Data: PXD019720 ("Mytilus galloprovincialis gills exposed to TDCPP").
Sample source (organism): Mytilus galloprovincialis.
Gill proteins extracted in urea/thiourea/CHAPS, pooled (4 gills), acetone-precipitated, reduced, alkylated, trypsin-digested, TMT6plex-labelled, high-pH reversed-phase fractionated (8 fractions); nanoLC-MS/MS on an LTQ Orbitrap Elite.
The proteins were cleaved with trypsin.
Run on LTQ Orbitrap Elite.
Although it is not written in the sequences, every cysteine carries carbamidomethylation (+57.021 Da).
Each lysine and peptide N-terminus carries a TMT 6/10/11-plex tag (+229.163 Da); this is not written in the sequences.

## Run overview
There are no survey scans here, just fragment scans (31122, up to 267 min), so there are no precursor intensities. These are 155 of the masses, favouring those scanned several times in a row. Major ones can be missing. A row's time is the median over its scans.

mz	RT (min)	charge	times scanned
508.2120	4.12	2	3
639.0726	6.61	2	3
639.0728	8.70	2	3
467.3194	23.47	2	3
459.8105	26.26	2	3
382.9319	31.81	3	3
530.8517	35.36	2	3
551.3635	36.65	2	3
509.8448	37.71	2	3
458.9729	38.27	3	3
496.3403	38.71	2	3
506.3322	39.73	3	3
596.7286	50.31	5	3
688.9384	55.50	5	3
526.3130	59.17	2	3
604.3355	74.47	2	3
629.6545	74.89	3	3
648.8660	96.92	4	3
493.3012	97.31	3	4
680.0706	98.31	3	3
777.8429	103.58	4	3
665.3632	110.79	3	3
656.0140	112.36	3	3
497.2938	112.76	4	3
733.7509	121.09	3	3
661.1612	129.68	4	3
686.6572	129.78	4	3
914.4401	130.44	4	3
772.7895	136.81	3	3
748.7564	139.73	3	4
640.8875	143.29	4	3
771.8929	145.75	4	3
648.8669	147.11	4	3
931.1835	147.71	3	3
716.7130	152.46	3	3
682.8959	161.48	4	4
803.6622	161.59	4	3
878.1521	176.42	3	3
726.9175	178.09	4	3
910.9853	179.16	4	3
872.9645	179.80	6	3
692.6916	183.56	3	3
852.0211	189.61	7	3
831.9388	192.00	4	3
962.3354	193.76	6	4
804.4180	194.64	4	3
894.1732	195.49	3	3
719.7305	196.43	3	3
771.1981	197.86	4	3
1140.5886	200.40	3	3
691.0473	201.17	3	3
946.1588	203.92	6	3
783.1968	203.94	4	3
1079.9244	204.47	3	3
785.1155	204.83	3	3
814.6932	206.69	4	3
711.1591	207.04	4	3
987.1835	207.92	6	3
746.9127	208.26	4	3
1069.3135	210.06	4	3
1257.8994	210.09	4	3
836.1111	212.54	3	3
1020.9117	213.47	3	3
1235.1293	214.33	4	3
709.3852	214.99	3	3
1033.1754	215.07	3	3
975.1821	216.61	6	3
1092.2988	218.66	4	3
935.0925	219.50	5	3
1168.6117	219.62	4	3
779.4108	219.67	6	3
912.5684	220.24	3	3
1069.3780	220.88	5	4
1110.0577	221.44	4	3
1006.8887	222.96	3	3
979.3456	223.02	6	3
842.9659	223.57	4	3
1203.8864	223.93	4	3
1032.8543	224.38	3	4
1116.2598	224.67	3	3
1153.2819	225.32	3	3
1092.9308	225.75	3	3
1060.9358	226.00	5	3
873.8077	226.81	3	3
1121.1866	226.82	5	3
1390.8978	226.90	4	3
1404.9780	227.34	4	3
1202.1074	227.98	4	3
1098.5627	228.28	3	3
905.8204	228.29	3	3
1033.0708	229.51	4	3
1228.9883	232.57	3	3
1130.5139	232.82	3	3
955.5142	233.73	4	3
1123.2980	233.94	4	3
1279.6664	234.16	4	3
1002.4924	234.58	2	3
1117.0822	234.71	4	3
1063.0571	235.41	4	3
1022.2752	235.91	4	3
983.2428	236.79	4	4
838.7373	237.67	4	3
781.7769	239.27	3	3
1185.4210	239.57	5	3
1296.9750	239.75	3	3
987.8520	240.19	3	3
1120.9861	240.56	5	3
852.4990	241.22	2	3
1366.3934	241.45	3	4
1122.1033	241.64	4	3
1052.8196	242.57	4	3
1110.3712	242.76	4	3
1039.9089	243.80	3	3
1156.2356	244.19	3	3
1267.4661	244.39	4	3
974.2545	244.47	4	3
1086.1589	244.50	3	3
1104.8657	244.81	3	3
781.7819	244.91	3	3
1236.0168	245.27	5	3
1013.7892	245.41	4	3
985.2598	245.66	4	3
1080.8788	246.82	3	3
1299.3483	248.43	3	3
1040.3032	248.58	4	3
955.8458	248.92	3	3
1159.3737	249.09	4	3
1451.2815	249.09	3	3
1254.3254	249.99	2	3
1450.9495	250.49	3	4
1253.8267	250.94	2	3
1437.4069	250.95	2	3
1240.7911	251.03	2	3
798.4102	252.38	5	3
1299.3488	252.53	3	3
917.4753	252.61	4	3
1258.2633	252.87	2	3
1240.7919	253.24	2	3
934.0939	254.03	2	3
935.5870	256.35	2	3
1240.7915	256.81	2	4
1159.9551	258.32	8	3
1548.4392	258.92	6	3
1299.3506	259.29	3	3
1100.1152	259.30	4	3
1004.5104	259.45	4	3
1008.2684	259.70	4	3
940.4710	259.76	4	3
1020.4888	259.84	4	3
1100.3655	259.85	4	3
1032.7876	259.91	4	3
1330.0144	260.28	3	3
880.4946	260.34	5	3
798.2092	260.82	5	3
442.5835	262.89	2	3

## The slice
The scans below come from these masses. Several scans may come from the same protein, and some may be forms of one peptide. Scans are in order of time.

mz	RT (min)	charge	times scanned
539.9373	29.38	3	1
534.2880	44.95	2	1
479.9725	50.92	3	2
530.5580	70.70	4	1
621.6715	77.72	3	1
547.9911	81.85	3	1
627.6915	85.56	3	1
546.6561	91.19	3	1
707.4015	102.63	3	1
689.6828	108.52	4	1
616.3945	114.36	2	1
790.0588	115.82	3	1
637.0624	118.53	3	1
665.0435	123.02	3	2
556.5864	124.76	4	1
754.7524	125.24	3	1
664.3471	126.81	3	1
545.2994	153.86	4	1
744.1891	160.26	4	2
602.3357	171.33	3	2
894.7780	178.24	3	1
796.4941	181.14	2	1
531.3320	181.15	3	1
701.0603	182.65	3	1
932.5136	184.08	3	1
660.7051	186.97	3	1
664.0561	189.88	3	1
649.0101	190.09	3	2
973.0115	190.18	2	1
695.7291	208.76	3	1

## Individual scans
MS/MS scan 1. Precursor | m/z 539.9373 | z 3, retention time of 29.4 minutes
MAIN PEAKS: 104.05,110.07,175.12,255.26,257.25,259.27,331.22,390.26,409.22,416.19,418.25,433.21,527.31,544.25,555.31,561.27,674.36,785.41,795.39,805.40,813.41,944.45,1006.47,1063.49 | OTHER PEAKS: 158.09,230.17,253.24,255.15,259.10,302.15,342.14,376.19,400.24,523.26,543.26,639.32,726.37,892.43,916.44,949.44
Assignment: TSHGGGSIMQGGGSR, 0.60; or TSHGGGSMIQGGGSR, 0.15
Two adjacent residues could be the other way round.
Ion assignments (first sequence): M immonium = 104.05 | H immonium = 110.07 | y1-NH3 = 158.09 | y1 = 175.12 | tag ion = 230.17 | int GGGS = 259.10 | y3-NH3 = 302.15 | b1 = 331.22 | y4 = 376.19 | a2 = 390.26 | b2-H2O = 400.24 | y5-NH3 = 416.19 | b2 = 418.25 | y5 = 433.21 | a3 = 527.31 | y6-H2O = 543.26 | y6-NH3 = 544.25 | b3 = 555.31 | y6 = 561.27 | b6 = 726.37 | a7 = 785.41 | b7-H2O = 795.39 | y8 = 805.40 | b7 = 813.41 | y9 = 892.43 | y10 = 949.44 | y11 = 1006.47 | y12 = 1063.49

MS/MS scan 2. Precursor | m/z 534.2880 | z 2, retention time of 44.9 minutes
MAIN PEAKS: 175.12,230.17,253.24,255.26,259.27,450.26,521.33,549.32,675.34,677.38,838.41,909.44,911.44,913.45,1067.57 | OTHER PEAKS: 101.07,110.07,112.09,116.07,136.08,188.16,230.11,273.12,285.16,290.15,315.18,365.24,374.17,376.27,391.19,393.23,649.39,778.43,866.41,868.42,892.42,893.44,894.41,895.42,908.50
Assignment: YGVQTDR, 0.99
Protein: Cortactin (MGAL_10B060792, A0A8B6BP95)
Ion assignments: Q immonium = 101.07 | R-NH3 immonium = 112.09 | Y immonium = 136.08 | y1 = 175.12 | tag ion = 230.17 | y2-NH3 = 273.12 | int GVQ = 285.16 | y2 = 290.15 | a1 = 365.24 | y3-NH3 = 374.17 | y3 = 391.19 | b1 = 393.23 | b2 = 450.26 | a3 = 521.33 | b3 = 549.32 | a4 = 649.39 | y6 = 675.34 | b4 = 677.38 | b5 = 778.43 | prec = 1067.57

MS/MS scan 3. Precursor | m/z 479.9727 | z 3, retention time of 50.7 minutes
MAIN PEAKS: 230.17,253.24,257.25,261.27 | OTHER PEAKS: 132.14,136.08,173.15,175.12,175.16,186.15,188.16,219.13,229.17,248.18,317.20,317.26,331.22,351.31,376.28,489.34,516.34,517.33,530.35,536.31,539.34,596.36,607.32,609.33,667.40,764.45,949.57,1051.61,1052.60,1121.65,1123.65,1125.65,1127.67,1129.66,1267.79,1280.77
Assignment: SKPAGYK, 0.90
Protein: CASP2 and RIPK1 domain containing adaptor with death domain (MGAL_10B031505, A0A8B6GUH2)
Ion assignments: Y immonium = 136.08 | tag ion = 230.17 | b1 = 317.20 | y1 = 376.28 | y2 = 539.34 | y3 = 596.36 | y4 = 667.40 | y5 = 764.45

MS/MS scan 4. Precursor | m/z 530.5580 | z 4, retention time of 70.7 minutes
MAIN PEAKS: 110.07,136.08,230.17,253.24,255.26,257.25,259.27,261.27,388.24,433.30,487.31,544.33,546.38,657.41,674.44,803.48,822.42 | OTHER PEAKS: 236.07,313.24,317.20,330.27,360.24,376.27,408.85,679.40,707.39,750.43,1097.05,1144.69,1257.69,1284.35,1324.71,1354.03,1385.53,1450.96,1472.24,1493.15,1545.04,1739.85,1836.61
Assignment: SAVGYDHKEQLGK, 0.99
Protein: Cortactin (MGAL_10B060792, A0A8B6BP95)
Ion assignments: H immonium = 110.07 | Y immonium = 136.08 | tag ion = 230.17 | b1 = 317.20 | a2 = 360.24 | y1 = 376.27 | b2 = 388.24 | y2 = 433.30 | b3 = 487.31 | b4 = 544.33 | y3 = 546.38 | y4-NH3 = 657.41 | y4 = 674.44 | a5 = 679.40 | b5 = 707.39 | y5 = 803.48 | b6 = 822.42

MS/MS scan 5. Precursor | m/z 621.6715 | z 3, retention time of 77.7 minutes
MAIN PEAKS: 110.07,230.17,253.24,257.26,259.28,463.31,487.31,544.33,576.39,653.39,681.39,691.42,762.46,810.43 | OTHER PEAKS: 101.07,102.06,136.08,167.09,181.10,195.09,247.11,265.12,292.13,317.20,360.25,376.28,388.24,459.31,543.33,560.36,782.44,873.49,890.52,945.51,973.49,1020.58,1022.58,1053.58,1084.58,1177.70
Assignment: SAVGHEYQADLSK, 0.99
Protein: Cortactin (MGAL_10B060792, A0A8B6BP95)
Ion assignments: Q immonium = 101.07 | E immonium = 102.06 | H immonium = 110.07 | Y immonium = 136.08 | int GH-CO = 167.09 | int GH = 195.09 | tag ion = 230.17 | int YQ = 292.13 | b1 = 317.20 | a2 = 360.25 | y1 = 376.28 | b2 = 388.24 | a3 = 459.31 | y2 = 463.31 | b3 = 487.31 | b4 = 544.33 | y3 = 576.39 | a5 = 653.39 | b5 = 681.39 | y4 = 691.42 | y5 = 762.46 | a6 = 782.44 | b6 = 810.43 | y6-NH3 = 873.49 | y6 = 890.52 | a7 = 945.51 | b7 = 973.49 | y7 = 1053.58

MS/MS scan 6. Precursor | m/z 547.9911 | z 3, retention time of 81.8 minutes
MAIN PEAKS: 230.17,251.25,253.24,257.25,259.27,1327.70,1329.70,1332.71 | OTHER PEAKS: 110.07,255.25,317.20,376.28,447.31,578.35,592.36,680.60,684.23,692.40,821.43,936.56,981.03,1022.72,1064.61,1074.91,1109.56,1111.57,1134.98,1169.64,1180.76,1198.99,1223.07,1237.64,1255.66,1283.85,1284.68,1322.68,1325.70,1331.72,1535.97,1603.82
Assignment: SKFENMAK, 0.90
Protein: Cortactin (MGAL_10B060792, A0A8B6BP95)
Ion assignments: tag ion = 230.17 | b1 = 317.20 | y1 = 376.28 | y2 = 447.31 | y3 = 578.35 | y4 = 692.40 | y5 = 821.43 | b5 = 1064.61

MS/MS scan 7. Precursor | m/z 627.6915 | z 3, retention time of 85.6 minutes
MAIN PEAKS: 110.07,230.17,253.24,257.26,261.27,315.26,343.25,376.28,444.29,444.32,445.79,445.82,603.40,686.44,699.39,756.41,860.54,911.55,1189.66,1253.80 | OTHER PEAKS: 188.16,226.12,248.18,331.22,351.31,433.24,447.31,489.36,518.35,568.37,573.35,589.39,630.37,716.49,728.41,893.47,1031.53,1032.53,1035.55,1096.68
Assignment: TIEGS[Dehydrated]GHQGSLNLK, 0.90
Protein: Cortactin (MGAL_10B060792, A0A8B6BP95)
Ion assignments: H immonium = 110.07 | tag ion = 230.17 | b1 = 331.22 | y1 = 376.28 | y2 = 489.36 | b3 = 573.35 | y3 = 603.40 | b4 = 630.37 | b5 = 699.39 | y4 = 716.49 | a6 = 728.41 | b6 = 756.41 | y6 = 860.54 | b7 = 893.47

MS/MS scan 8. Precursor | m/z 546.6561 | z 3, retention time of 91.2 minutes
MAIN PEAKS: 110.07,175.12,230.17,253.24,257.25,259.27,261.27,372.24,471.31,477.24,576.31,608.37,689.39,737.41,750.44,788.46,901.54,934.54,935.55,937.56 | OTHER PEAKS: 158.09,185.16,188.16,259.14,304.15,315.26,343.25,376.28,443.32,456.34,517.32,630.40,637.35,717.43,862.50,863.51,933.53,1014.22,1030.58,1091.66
Assignment: AAVHEIVLVGGSTR, 0.99
Protein: Heat shock 70kDa protein 1/8 (MGAL_10B072421, A0A8B6E734)
Ion assignments: H immonium = 110.07 | y1-NH3 = 158.09 | y1 = 175.12 | tag ion = 230.17 | y2-NH3 = 259.14 | b2 = 372.24 | a3 = 443.32 | b3 = 471.31 | y5 = 477.24 | y6 = 576.31 | b4 = 608.37 | y7 = 689.39 | b5 = 737.41 | y8 = 788.46 | y9 = 901.54 | y10 = 1030.58

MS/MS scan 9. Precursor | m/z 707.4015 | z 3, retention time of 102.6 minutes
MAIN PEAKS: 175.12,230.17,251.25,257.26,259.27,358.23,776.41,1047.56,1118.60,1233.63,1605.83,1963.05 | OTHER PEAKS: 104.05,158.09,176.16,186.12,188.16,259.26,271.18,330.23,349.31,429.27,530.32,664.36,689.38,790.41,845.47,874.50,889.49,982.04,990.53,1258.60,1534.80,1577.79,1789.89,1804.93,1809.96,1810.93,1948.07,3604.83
Assignment: QATKDAGTISGMNVLR, 0.99
Protein: Heat shock 70kDa protein 1/8 (MGAL_10B072421, A0A8B6E734)
Ion assignments: M immonium = 104.05 | y1-NH3 = 158.09 | y1 = 175.12 | tag ion = 230.17 | y2-NH3 = 271.18 | a1 = 330.23 | b1 = 358.23 | b2 = 429.27 | b3 = 530.32 | y6 = 689.38 | y7 = 776.41 | y8 = 889.49 | y9 = 990.53 | y10 = 1047.56 | y11 = 1118.60 | y12 = 1233.63

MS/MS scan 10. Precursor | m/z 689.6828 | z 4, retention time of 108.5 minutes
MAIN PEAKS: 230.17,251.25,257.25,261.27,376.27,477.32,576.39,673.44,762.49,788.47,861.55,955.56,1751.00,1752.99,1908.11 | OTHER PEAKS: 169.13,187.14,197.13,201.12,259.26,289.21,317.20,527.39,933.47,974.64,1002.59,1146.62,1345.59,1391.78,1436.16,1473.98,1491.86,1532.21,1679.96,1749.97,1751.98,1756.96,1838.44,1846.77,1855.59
Assignment: KAKEPVNTVVTIDPVTK, 0.90
Protein: Peptidase S9 prolyl oligopeptidase catalytic domain-containing protein (MGAL_10B015436, A0A8B6CZV8)
Ion assignments: tag ion = 230.17 | y1 = 376.27 | y2 = 477.32 | y3 = 576.39 | y4 = 673.44 | y5 = 788.47 | y7 = 1002.59

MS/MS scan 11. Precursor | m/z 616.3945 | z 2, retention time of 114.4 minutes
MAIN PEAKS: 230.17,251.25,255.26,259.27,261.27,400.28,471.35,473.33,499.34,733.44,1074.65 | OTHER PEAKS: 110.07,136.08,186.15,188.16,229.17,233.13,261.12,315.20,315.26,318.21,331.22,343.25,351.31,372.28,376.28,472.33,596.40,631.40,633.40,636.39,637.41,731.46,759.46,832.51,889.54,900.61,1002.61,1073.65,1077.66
Assignment: LGVPYPK, 0.99
Protein: UDP-N-acetylglucosamine diphosphorylase (MGAL_10B049153, A0A8B6DNN5)
Ion assignments: Y immonium = 136.08 | tag ion = 230.17 | int PY-CO = 233.13 | int PY = 261.12 | a1 = 315.26 | b1 = 343.25 | a2 = 372.28 | y1 = 376.28 | b2 = 400.28 | a3 = 471.35 | y2 = 473.33 | b3 = 499.34 | b4 = 596.40 | y3 = 636.39 | a5 = 731.46 | y4 = 733.44 | b5 = 759.46 | y5 = 832.51 | y6 = 889.54

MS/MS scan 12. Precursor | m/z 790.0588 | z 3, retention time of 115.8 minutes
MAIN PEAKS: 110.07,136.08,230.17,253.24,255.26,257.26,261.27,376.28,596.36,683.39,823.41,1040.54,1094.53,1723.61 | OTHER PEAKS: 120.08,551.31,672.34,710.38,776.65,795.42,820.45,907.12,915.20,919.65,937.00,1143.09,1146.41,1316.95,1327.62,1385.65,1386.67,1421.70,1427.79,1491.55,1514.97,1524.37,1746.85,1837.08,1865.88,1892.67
Assignment: SSFTGNVGDSFGYHSGYK, 0.99
Protein: a variant or close relative of Fibrinogen C-terminal domain-containing protein (MGAL_10B005797, A0A8B6E316)
Ion assignments: H immonium = 110.07 | F immonium = 120.08 | Y immonium = 136.08 | tag ion = 230.17 | y1 = 376.28 | b3 = 551.31 | y3 = 596.36 | y4 = 683.39 | a6 = 795.42 | y5 = 820.45 | b6 = 823.41 | y7 = 1040.54 | b9 = 1094.53 | b12 = 1385.65

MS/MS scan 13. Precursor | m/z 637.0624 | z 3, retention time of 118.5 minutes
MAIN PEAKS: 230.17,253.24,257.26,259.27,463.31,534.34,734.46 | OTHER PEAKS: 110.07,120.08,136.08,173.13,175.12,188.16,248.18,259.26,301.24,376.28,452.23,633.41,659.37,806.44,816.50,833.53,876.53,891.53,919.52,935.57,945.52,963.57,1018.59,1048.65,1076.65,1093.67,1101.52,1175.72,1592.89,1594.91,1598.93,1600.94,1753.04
Assignment: NKDFIVTVASK, 0.99
Protein: Alpha-aminoadipic semialdehyde synthase (MGAL_10B066586, A0A8B6BGG4)
Ion assignments: F immonium = 120.08 | tag ion = 230.17 | y1 = 376.28 | y2 = 463.31 | y3 = 534.34 | y4 = 633.41 | y5 = 734.46 | b3 = 816.50 | y6 = 833.53 | a4 = 935.57 | b4 = 963.57 | a5 = 1048.65 | b5 = 1076.65 | y8 = 1093.67 | b6 = 1175.72

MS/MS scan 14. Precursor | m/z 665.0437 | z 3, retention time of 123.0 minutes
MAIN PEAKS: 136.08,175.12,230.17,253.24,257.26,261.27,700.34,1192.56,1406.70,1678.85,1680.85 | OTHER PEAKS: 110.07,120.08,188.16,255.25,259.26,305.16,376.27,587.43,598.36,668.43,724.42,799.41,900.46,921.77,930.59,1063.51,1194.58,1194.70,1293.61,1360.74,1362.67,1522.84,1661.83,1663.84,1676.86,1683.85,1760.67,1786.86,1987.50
Assignment: KITEYTVNTYFR, 0.99
Protein: Coiled-coil domain-containing protein 189 (MGAL_10B004396, A0A8B6HFV4)
Ion assignments: F immonium = 120.08 | Y immonium = 136.08 | y1 = 175.12 | tag ion = 230.17 | y2-NH3 = 305.16 | b1 = 587.43 | y5 = 700.34 | y6 = 799.41 | y7 = 900.46 | b4 = 930.59 | y8 = 1063.51 | y9 = 1192.56 | b6 = 1194.70 | y10 = 1293.61 | y11 = 1406.70

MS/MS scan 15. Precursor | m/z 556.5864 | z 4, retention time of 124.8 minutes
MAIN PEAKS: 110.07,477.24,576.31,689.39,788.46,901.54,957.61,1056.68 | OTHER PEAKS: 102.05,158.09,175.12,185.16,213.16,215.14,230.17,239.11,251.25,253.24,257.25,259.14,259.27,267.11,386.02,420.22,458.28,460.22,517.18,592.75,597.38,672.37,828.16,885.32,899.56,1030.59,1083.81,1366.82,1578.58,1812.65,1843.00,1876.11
Relative to scan 8, the neutral mass is about 585.37 Da heavier. Shared peaks include scan 8's y1, y5, y6, y7, y8, y9 and y10. Shifted by that mass: scan 8's b2 to 957.61 (b5 here), b3 to 1056.68 (b6 here).
Assignment: LDKAAVHEIVLVGGSTR, 0.99
Protein: Heat shock 70kDa protein 1/8 (MGAL_10B072421, A0A8B6E734)
Ion assignments: E immonium = 102.05 | H immonium = 110.07 | y1-NH3 = 158.09 | y1 = 175.12 | int IV-CO = 185.16 | int IV = 213.16 | tag ion = 230.17 | int HE-CO = 239.11 | y2-NH3 = 259.14 | int HE = 267.11 | y4 = 420.22 | b2 = 458.28 | y5-NH3 = 460.22 | y5 = 477.24 | y6 = 576.31 | b7++ = 597.38 | y7-NH3 = 672.37 | y7 = 689.39 | y8 = 788.46 | y9 = 901.54 | b5 = 957.61 | y10 = 1030.59 | b6 = 1056.68

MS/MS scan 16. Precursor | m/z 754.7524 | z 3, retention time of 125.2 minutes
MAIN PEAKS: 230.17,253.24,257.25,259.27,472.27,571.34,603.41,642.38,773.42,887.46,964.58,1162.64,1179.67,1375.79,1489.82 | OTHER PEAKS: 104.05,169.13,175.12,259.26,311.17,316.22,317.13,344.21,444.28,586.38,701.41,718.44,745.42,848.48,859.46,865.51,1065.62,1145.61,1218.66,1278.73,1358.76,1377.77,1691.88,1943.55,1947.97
Assignment: NQVAMNPVNTVFDAKR, 0.99
Protein: Heat shock 70kDa protein 1/8 (MGAL_10B072421, A0A8B6E734)
Ion assignments: M immonium = 104.05 | y1 = 175.12 | tag ion = 230.17 | int NPV = 311.17 | a1 = 316.22 | int AMN = 317.13 | b1 = 344.21 | a2 = 444.28 | b2 = 472.27 | b3 = 571.34 | y3-NH3 = 586.38 | y3 = 603.41 | b4 = 642.38 | y4-NH3 = 701.41 | y4 = 718.44 | y11++ = 745.42 | b5 = 773.42 | y5-NH3 = 848.48 | y5 = 865.51 | b6 = 887.46 | y6 = 964.58 | y7 = 1065.62 | y8-NH3 = 1162.64 | y8 = 1179.67 | y9 = 1278.73 | y10-NH3 = 1358.76 | y10 = 1375.79 | y11 = 1489.82

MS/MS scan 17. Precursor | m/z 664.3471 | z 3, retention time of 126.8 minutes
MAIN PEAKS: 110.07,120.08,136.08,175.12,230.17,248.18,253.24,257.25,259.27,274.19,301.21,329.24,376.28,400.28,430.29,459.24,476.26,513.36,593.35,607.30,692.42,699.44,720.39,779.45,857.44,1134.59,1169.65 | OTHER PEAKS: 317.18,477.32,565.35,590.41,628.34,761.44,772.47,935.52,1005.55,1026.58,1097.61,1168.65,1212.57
Assignment: VTYVSPEEHIMPGFR, 0.99
Protein: TIR domain-containing protein (MGAL_10B013176, A0A8B6DNE6)
Ion assignments: H immonium = 110.07 | F immonium = 120.08 | Y immonium = 136.08 | y1 = 175.12 | tag ion = 230.17 | b1 = 329.24 | b2 = 430.29 | y4-NH3 = 459.24 | y4 = 476.26 | a3 = 565.35 | b3 = 593.35 | y5 = 607.30 | b4 = 692.42 | y6 = 720.39 | b5-H2O = 761.44 | b5 = 779.45 | y7 = 857.44 | b7 = 1005.55 | b8 = 1134.59 | y10 = 1212.57

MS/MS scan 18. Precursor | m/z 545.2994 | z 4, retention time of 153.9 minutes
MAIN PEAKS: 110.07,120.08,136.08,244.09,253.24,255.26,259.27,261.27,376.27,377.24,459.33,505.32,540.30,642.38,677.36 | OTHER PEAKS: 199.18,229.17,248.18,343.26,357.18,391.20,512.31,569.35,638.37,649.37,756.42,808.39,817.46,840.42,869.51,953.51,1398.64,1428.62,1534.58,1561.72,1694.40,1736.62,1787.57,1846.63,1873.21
Assignment: FYHYLNEILNHEK, 0.99
Protein: TIR domain-containing protein (MGAL_10B013176, A0A8B6DNE6)
Ion assignments: H immonium = 110.07 | F immonium = 120.08 | Y immonium = 136.08 | int NE = 244.09 | int LNE = 357.18 | y1 = 376.27 | b1 = 377.24 | int YLN = 391.20 | y2 = 505.32 | a2 = 512.31 | b2 = 540.30 | y3 = 642.38 | a3 = 649.37 | b3 = 677.36 | y4 = 756.42 | b4 = 840.42 | y5 = 869.51 | b5 = 953.51

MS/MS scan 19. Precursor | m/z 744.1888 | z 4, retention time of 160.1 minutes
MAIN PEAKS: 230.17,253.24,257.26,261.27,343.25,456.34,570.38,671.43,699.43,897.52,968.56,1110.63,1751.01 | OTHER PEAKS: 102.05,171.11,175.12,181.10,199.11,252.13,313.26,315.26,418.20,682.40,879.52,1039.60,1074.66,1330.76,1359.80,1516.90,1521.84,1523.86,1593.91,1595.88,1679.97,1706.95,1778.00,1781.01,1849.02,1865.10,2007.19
Assignment: IINEPTAAAIAYGLDKKVGGER, 0.99
Protein: Heat shock 70kDa protein 1/8 (MGAL_10B072421, A0A8B6E734)
Ion assignments: E immonium = 102.05 | int GL = 171.11 | y1 = 175.12 | y3++ = 181.10 | int PT = 199.11 | tag ion = 230.17 | a1 = 315.26 | b1 = 343.25 | y4 = 418.20 | b2 = 456.34 | b3 = 570.38 | a4 = 671.43 | b4-NH3 = 682.40 | b4 = 699.43 | b6-H2O = 879.52 | b6 = 897.52 | b7 = 968.56 | b8 = 1039.60 | b9 = 1110.63 | y11 = 1679.97 | y12 = 1751.01

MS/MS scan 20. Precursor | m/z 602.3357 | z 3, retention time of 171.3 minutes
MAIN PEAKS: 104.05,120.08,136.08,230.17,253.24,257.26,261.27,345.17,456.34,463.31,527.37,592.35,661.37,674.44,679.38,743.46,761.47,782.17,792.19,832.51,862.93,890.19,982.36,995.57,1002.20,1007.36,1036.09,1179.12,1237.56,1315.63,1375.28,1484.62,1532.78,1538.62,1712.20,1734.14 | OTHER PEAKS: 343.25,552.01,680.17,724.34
Assignment: LIAFSAYMSESK, 0.99
Protein: C1q domain-containing protein (MGAL_10B042162, A0A8B6FXF1)
Ion assignments: M immonium = 104.05 | F immonium = 120.08 | Y immonium = 136.08 | tag ion = 230.17 | b1 = 343.25 | b2 = 456.34 | y2 = 463.31 | b3 = 527.37 | y3 = 592.35 | y4-H2O = 661.37 | b4 = 674.44 | y4 = 679.38 | b5-H2O = 743.46 | b5 = 761.47 | b6 = 832.51 | b7 = 995.57

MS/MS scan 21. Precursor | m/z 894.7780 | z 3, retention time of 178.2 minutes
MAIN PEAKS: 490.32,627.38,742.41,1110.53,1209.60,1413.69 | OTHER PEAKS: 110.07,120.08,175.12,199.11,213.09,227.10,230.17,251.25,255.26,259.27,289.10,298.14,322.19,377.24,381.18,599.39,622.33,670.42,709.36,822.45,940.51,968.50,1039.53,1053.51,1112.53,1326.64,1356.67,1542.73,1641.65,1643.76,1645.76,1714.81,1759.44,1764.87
Assignment: FLHDPEATEGFVGCALSSNVFR, 0.99
Protein: Selenium-binding protein 1 (MGAL_10B044391, A0A8B6CP85)
Ion assignments: H immonium = 110.07 | F immonium = 120.08 | y1 = 175.12 | int PE-CO = 199.11 | int DP = 213.09 | int PE = 227.10 | tag ion = 230.17 | int GCA = 289.10 | int PEA = 298.14 | y2 = 322.19 | b1 = 377.24 | b2 = 490.32 | a3 = 599.39 | y5 = 622.33 | b3 = 627.38 | y6 = 709.36 | b4 = 742.41 | y7 = 822.45 | a6 = 940.51 | b6 = 968.50 | b7 = 1039.53 | y9 = 1053.51 | y10 = 1110.53 | y11 = 1209.60 | b10 = 1326.64 | y12 = 1356.67 | y13 = 1413.69 | y14 = 1542.73 | y16 = 1714.81

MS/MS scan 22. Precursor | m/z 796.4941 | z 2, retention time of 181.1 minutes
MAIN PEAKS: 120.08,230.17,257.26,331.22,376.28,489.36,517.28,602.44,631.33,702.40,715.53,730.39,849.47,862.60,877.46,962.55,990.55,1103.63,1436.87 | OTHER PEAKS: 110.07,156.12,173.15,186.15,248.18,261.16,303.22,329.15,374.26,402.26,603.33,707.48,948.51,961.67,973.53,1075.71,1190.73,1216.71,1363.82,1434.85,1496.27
Assignment: TADNVFLLLK, 0.99
Protein: Cystatin domain-containing protein (MGAL_10B015575, A0A8B6FV87)
Ion assignments: F immonium = 120.08 | tag ion = 230.17 | int FL = 261.16 | a1 = 303.22 | int DNV = 329.15 | b1 = 331.22 | a2 = 374.26 | y1 = 376.28 | b2 = 402.26 | y2 = 489.36 | b3 = 517.28 | y3 = 602.44 | a4 = 603.33 | b4 = 631.33 | a5 = 702.40 | y4 = 715.53 | b5 = 730.39 | a6 = 849.47 | y5 = 862.60 | b6 = 877.46 | y6 = 961.67 | a7 = 962.55 | b7-NH3 = 973.53 | b7 = 990.55 | y7 = 1075.71 | b8 = 1103.63 | y8 = 1190.73 | b9 = 1216.71

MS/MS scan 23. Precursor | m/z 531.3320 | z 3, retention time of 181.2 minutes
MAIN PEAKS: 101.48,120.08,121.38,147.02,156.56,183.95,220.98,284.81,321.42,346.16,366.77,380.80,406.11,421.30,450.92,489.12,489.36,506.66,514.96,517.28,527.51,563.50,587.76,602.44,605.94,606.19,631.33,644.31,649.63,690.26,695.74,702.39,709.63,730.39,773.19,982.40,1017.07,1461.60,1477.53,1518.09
The same neutral mass as scan 22, in a different charge state and at about the same time. Shared peaks include that scan's b3, b4, b5, y2 and y3.
Assignment: TADNVFLLLK, 0.98
Protein: Cystatin domain-containing protein (MGAL_10B015575, A0A8B6FV87)
Ion assignments: F immonium = 120.08 | y2 = 489.36 | b3 = 517.28 | y3 = 602.44 | b4 = 631.33 | a5 = 702.39 | b5 = 730.39

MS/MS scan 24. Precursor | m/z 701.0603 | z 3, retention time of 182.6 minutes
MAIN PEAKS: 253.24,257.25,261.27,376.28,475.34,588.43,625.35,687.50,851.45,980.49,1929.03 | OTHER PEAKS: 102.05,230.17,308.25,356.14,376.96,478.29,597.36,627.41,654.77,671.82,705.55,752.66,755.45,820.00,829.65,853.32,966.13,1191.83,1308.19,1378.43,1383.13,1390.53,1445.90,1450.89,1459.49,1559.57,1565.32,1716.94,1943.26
Assignment: TFFPEEISSM[Oxidation]VLVK, 0.99
Protein: Heat shock 70kDa protein 1/8 (MGAL_10B072421, A0A8B6E734)
Ion assignments: E immonium = 102.05 | tag ion = 230.17 | int PEE = 356.14 | y1 = 376.28 | y2 = 475.34 | b2 = 478.29 | y3 = 588.43 | a3 = 597.36 | b3 = 625.35 | y4 = 687.50 | b5 = 851.45 | b6 = 980.49

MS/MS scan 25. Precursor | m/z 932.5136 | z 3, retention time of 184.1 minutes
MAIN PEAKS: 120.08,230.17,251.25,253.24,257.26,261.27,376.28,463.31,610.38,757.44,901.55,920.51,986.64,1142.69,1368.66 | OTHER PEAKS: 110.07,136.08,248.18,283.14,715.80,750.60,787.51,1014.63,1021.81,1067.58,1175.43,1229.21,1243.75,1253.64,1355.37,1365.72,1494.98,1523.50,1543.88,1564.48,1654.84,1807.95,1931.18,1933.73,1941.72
Assignment: KAENIQTALDGEFYFFSK, 0.99
Protein: Peptidase S9 prolyl oligopeptidase catalytic domain-containing protein (MGAL_10B015436, A0A8B6CZV8)
Ion assignments: F immonium = 120.08 | Y immonium = 136.08 | tag ion = 230.17 | y1 = 376.28 | y2 = 463.31 | y3 = 610.38 | y4 = 757.44 | b3 = 787.51 | b4 = 901.55 | y5 = 920.51 | a5 = 986.64 | b5 = 1014.63 | y6 = 1067.58 | b6 = 1142.69 | b7 = 1243.75 | y8 = 1253.64 | y9 = 1368.66

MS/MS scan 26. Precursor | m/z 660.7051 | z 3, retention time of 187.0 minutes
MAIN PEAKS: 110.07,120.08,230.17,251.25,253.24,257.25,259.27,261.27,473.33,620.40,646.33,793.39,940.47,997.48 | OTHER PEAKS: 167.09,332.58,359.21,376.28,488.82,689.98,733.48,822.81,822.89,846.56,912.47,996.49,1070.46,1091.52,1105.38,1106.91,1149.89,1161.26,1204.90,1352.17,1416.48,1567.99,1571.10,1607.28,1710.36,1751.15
Assignment: EATDFFGHLLFPK, 0.99
Protein: Alpha-aminoadipic semialdehyde synthase (MGAL_10B066586, A0A8B6BGG4)
Ion assignments: H immonium = 110.07 | F immonium = 120.08 | tag ion = 230.17 | b1 = 359.21 | y1 = 376.28 | y2 = 473.33 | y3 = 620.40 | b4 = 646.33 | y4 = 733.48 | b5 = 793.39 | y5 = 846.56 | a6 = 912.47 | b6 = 940.47 | b7 = 997.48

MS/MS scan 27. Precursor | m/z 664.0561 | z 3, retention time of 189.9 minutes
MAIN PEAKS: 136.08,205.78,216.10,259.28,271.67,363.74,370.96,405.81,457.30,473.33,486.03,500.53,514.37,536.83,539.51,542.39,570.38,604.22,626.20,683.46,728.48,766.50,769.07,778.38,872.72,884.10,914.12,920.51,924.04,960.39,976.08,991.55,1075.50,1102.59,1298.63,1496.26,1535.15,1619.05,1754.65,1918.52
Assignment: LNILTSQANYELLIR, 0.90
Protein: Fibrinogen C-terminal domain-containing protein (MGAL_10B005797, A0A8B6E316)
Ion assignments: Y immonium = 136.08 | int SQ = 216.10 | b2 = 457.30 | y4 = 514.37 | a3 = 542.39 | b3 = 570.38 | b4 = 683.46 | b5-H2O = 766.50 | y7 = 920.51 | y8 = 991.55 | y9-NH3 = 1102.59

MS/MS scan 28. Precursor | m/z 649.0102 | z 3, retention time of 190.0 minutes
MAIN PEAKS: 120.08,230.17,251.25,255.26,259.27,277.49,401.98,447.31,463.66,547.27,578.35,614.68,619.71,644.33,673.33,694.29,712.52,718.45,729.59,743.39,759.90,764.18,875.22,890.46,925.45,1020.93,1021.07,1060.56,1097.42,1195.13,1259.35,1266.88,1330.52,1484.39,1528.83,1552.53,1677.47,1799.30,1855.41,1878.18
Assignment: MADPVFIGFCMAK, 0.99
Protein: UDP-N-acetylglucosamine diphosphorylase (MGAL_10B049153, A0A8B6DNN5)
Ion assignments: F immonium = 120.08 | tag ion = 230.17 | y2 = 447.31 | b3 = 547.27 | y3 = 578.35 | b4 = 644.33 | b5 = 743.39 | b6 = 890.46 | y6-NH3 = 925.45 | b8 = 1060.56

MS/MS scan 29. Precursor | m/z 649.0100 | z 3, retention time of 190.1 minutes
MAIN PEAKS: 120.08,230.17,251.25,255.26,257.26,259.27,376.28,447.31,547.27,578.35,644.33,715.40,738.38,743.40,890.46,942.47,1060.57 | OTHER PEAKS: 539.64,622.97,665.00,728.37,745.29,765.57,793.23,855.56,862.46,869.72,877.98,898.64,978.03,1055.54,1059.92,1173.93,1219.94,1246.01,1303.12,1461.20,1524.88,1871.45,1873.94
Same precursor as scan 28 and at about the same time. Recurring here: that scan's b3, b4, b5, b6, b8, y2 and y3.
Assignment: MADPVFIGFCMAK, 0.99
Protein: UDP-N-acetylglucosamine diphosphorylase (MGAL_10B049153, A0A8B6DNN5)
Ion assignments: F immonium = 120.08 | tag ion = 230.17 | y1 = 376.28 | y2 = 447.31 | b3 = 547.27 | y3 = 578.35 | b4 = 644.33 | a5 = 715.40 | y4 = 738.38 | b5 = 743.40 | b6 = 890.46 | y6 = 942.47 | b8 = 1060.57

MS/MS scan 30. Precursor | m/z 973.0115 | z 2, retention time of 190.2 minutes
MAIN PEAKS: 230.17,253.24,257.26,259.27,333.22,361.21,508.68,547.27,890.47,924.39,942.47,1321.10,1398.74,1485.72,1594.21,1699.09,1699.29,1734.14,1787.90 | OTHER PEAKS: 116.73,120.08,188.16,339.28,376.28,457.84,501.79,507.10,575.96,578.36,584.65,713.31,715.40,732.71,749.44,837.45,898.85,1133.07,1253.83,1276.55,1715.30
Same neutral mass as scan 29, at another charge and at about the same time. Shared peaks include that scan's b3, b6, y1, y3 and y6.
Assignment: MADPVFIGFCMAK, 0.99
Protein: UDP-N-acetylglucosamine diphosphorylase (MGAL_10B049153, A0A8B6DNN5)
Ion assignments: F immonium = 120.08 | tag ion = 230.17 | a1 = 333.22 | b1 = 361.21 | y1 = 376.28 | b3 = 547.27 | y3 = 578.36 | b6 = 890.47 | y6 = 942.47 | y10 = 1398.74

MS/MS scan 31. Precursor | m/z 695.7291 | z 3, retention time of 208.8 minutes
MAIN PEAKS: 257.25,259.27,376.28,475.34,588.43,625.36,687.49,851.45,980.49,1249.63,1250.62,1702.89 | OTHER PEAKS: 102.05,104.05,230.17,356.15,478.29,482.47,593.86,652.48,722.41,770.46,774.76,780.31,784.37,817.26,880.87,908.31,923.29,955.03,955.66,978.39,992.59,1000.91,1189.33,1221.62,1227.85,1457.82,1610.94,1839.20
Against scan 24, the neutral mass is about 15.99 Da lighter. Shared peaks include scan 24's b2, b3, b5, b6, y1, y2, y3 and y4.
Assignment: TFFPEEISSMVLVK, 0.99
Protein: Heat shock 70kDa protein 1/8 (MGAL_10B072421, A0A8B6E734)
Ion assignments: E immonium = 102.05 | M immonium = 104.05 | tag ion = 230.17 | int PEE = 356.15 | y1 = 376.28 | y2 = 475.34 | b2 = 478.29 | y3 = 588.43 | b3 = 625.36 | y4 = 687.49 | b4 = 722.41 | b5 = 851.45 | b6 = 980.49 | y7 = 992.59 | b9-H2O = 1249.63

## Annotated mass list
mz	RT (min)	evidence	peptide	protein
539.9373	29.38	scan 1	TSHGGGSIMQGGGSR (uncertain)	-
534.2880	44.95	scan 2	YGVQTDR	Cortactin (A0A8B6BP95)
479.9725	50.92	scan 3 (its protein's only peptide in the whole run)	SKPAGYK	CASP2 and RIPK1 domain containing adaptor with death domain (A0A8B6GUH2) (rests on one peptide)
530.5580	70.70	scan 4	SAVGYDHKEQLGK	Cortactin (A0A8B6BP95)
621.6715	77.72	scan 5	SAVGHEYQADLSK	Cortactin (A0A8B6BP95)
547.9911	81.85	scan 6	SKFENMAK	Cortactin (A0A8B6BP95)
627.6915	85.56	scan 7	TIEGS[Dehydrated]GHQGSLNLK	Cortactin (A0A8B6BP95)
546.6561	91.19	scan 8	AAVHEIVLVGGSTR	Heat shock 70kDa protein 1/8 (A0A8B6E734)
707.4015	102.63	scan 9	QATKDAGTISGMNVLR	Heat shock 70kDa protein 1/8 (A0A8B6E734)
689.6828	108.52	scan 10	KAKEPVNTVVTIDPVTK	Peptidase S9 prolyl oligopeptidase catalytic domain-containing protein (A0A8B6CZV8)
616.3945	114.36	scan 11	LGVPYPK	UDP-N-acetylglucosamine diphosphorylase (A0A8B6DNN5)
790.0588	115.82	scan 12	SSFTGNVGDSFGYHSGYK	a variant or close relative of Fibrinogen C-terminal domain-containing protein (A0A8B6E316)
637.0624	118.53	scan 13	NKDFIVTVASK	Alpha-aminoadipic semialdehyde synthase (A0A8B6BGG4)
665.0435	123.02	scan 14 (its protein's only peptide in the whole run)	KITEYTVNTYFR	Coiled-coil domain-containing protein 189 (A0A8B6HFV4) (rests on one peptide)
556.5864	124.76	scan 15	LDKAAVHEIVLVGGSTR	Heat shock 70kDa protein 1/8 (A0A8B6E734)
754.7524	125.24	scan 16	NQVAMNPVNTVFDAKR	Heat shock 70kDa protein 1/8 (A0A8B6E734)
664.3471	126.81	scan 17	VTYVSPEEHIMPGFR	TIR domain-containing protein (A0A8B6DNE6)
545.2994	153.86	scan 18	FYHYLNEILNHEK	TIR domain-containing protein (A0A8B6DNE6)
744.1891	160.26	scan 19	IINEPTAAAIAYGLDKKVGGER	Heat shock 70kDa protein 1/8 (A0A8B6E734)
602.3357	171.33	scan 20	LIAFSAYMSESK	C1q domain-containing protein (A0A8B6FXF1)
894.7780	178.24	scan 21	FLHDPEATEGFVGCALSSNVFR	Selenium-binding protein 1 (A0A8B6CP85)
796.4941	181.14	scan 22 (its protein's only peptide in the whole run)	TADNVFLLLK	Cystatin domain-containing protein (A0A8B6FV87) (rests on one peptide)
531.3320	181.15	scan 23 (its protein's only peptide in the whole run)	TADNVFLLLK	Cystatin domain-containing protein (A0A8B6FV87) (rests on one peptide)
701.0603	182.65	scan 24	TFFPEEISSM[Oxidation]VLVK	Heat shock 70kDa protein 1/8 (A0A8B6E734)
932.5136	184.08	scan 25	KAENIQTALDGEFYFFSK	Peptidase S9 prolyl oligopeptidase catalytic domain-containing protein (A0A8B6CZV8)
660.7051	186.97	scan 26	EATDFFGHLLFPK	Alpha-aminoadipic semialdehyde synthase (A0A8B6BGG4)
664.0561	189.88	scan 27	LNILTSQANYELLIR	Fibrinogen C-terminal domain-containing protein (A0A8B6E316)
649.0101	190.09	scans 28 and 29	MADPVFIGFCMAK	UDP-N-acetylglucosamine diphosphorylase (A0A8B6DNN5)
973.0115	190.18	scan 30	MADPVFIGFCMAK	UDP-N-acetylglucosamine diphosphorylase (A0A8B6DNN5)
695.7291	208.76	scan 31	TFFPEEISSMVLVK	Heat shock 70kDa protein 1/8 (A0A8B6E734)

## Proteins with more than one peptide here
- Scans 2, 4, 5, 6 and 7: 5 peptides of Cortactin (MGAL_10B060792, A0A8B6BP95). These scans cover residues 141-154, 196-208, 260-266, 270-282 and 523-530 of its 723 residues.
- Scans 8, 9, 15, 16, 19, 24 and 31: 6 peptides of Heat shock 70kDa protein 1/8 (MGAL_10B072421, A0A8B6E734). These scans cover residues 58-73, 114-127, 157-194 and 327-343 of its 654 residues.
- Scans 10 and 25: 2 peptides of Peptidase S9 prolyl oligopeptidase catalytic domain-containing protein (MGAL_10B015436, A0A8B6CZV8). These scans cover residues 185-201 and 651-668 of its 687 residues.
- Scans 11, 28, 29 and 30: 2 peptides of UDP-N-acetylglucosamine diphosphorylase (MGAL_10B049153, A0A8B6DNN5). These scans cover residues 115-121 and 258-270 of its 519 residues.
- Scans 12 and 27: 2 peptides of Fibrinogen C-terminal domain-containing protein (MGAL_10B005797, A0A8B6E316) or of its close relatives.
- Scans 13 and 26: 2 peptides of Alpha-aminoadipic semialdehyde synthase (MGAL_10B066586, A0A8B6BGG4). These scans cover residues 419-431 and 513-523 of its 943 residues.
- Scans 17 and 18: 2 peptides of TIR domain-containing protein (MGAL_10B013176, A0A8B6DNE6). These scans cover residues 58-72 and 311-323 of its 730 residues.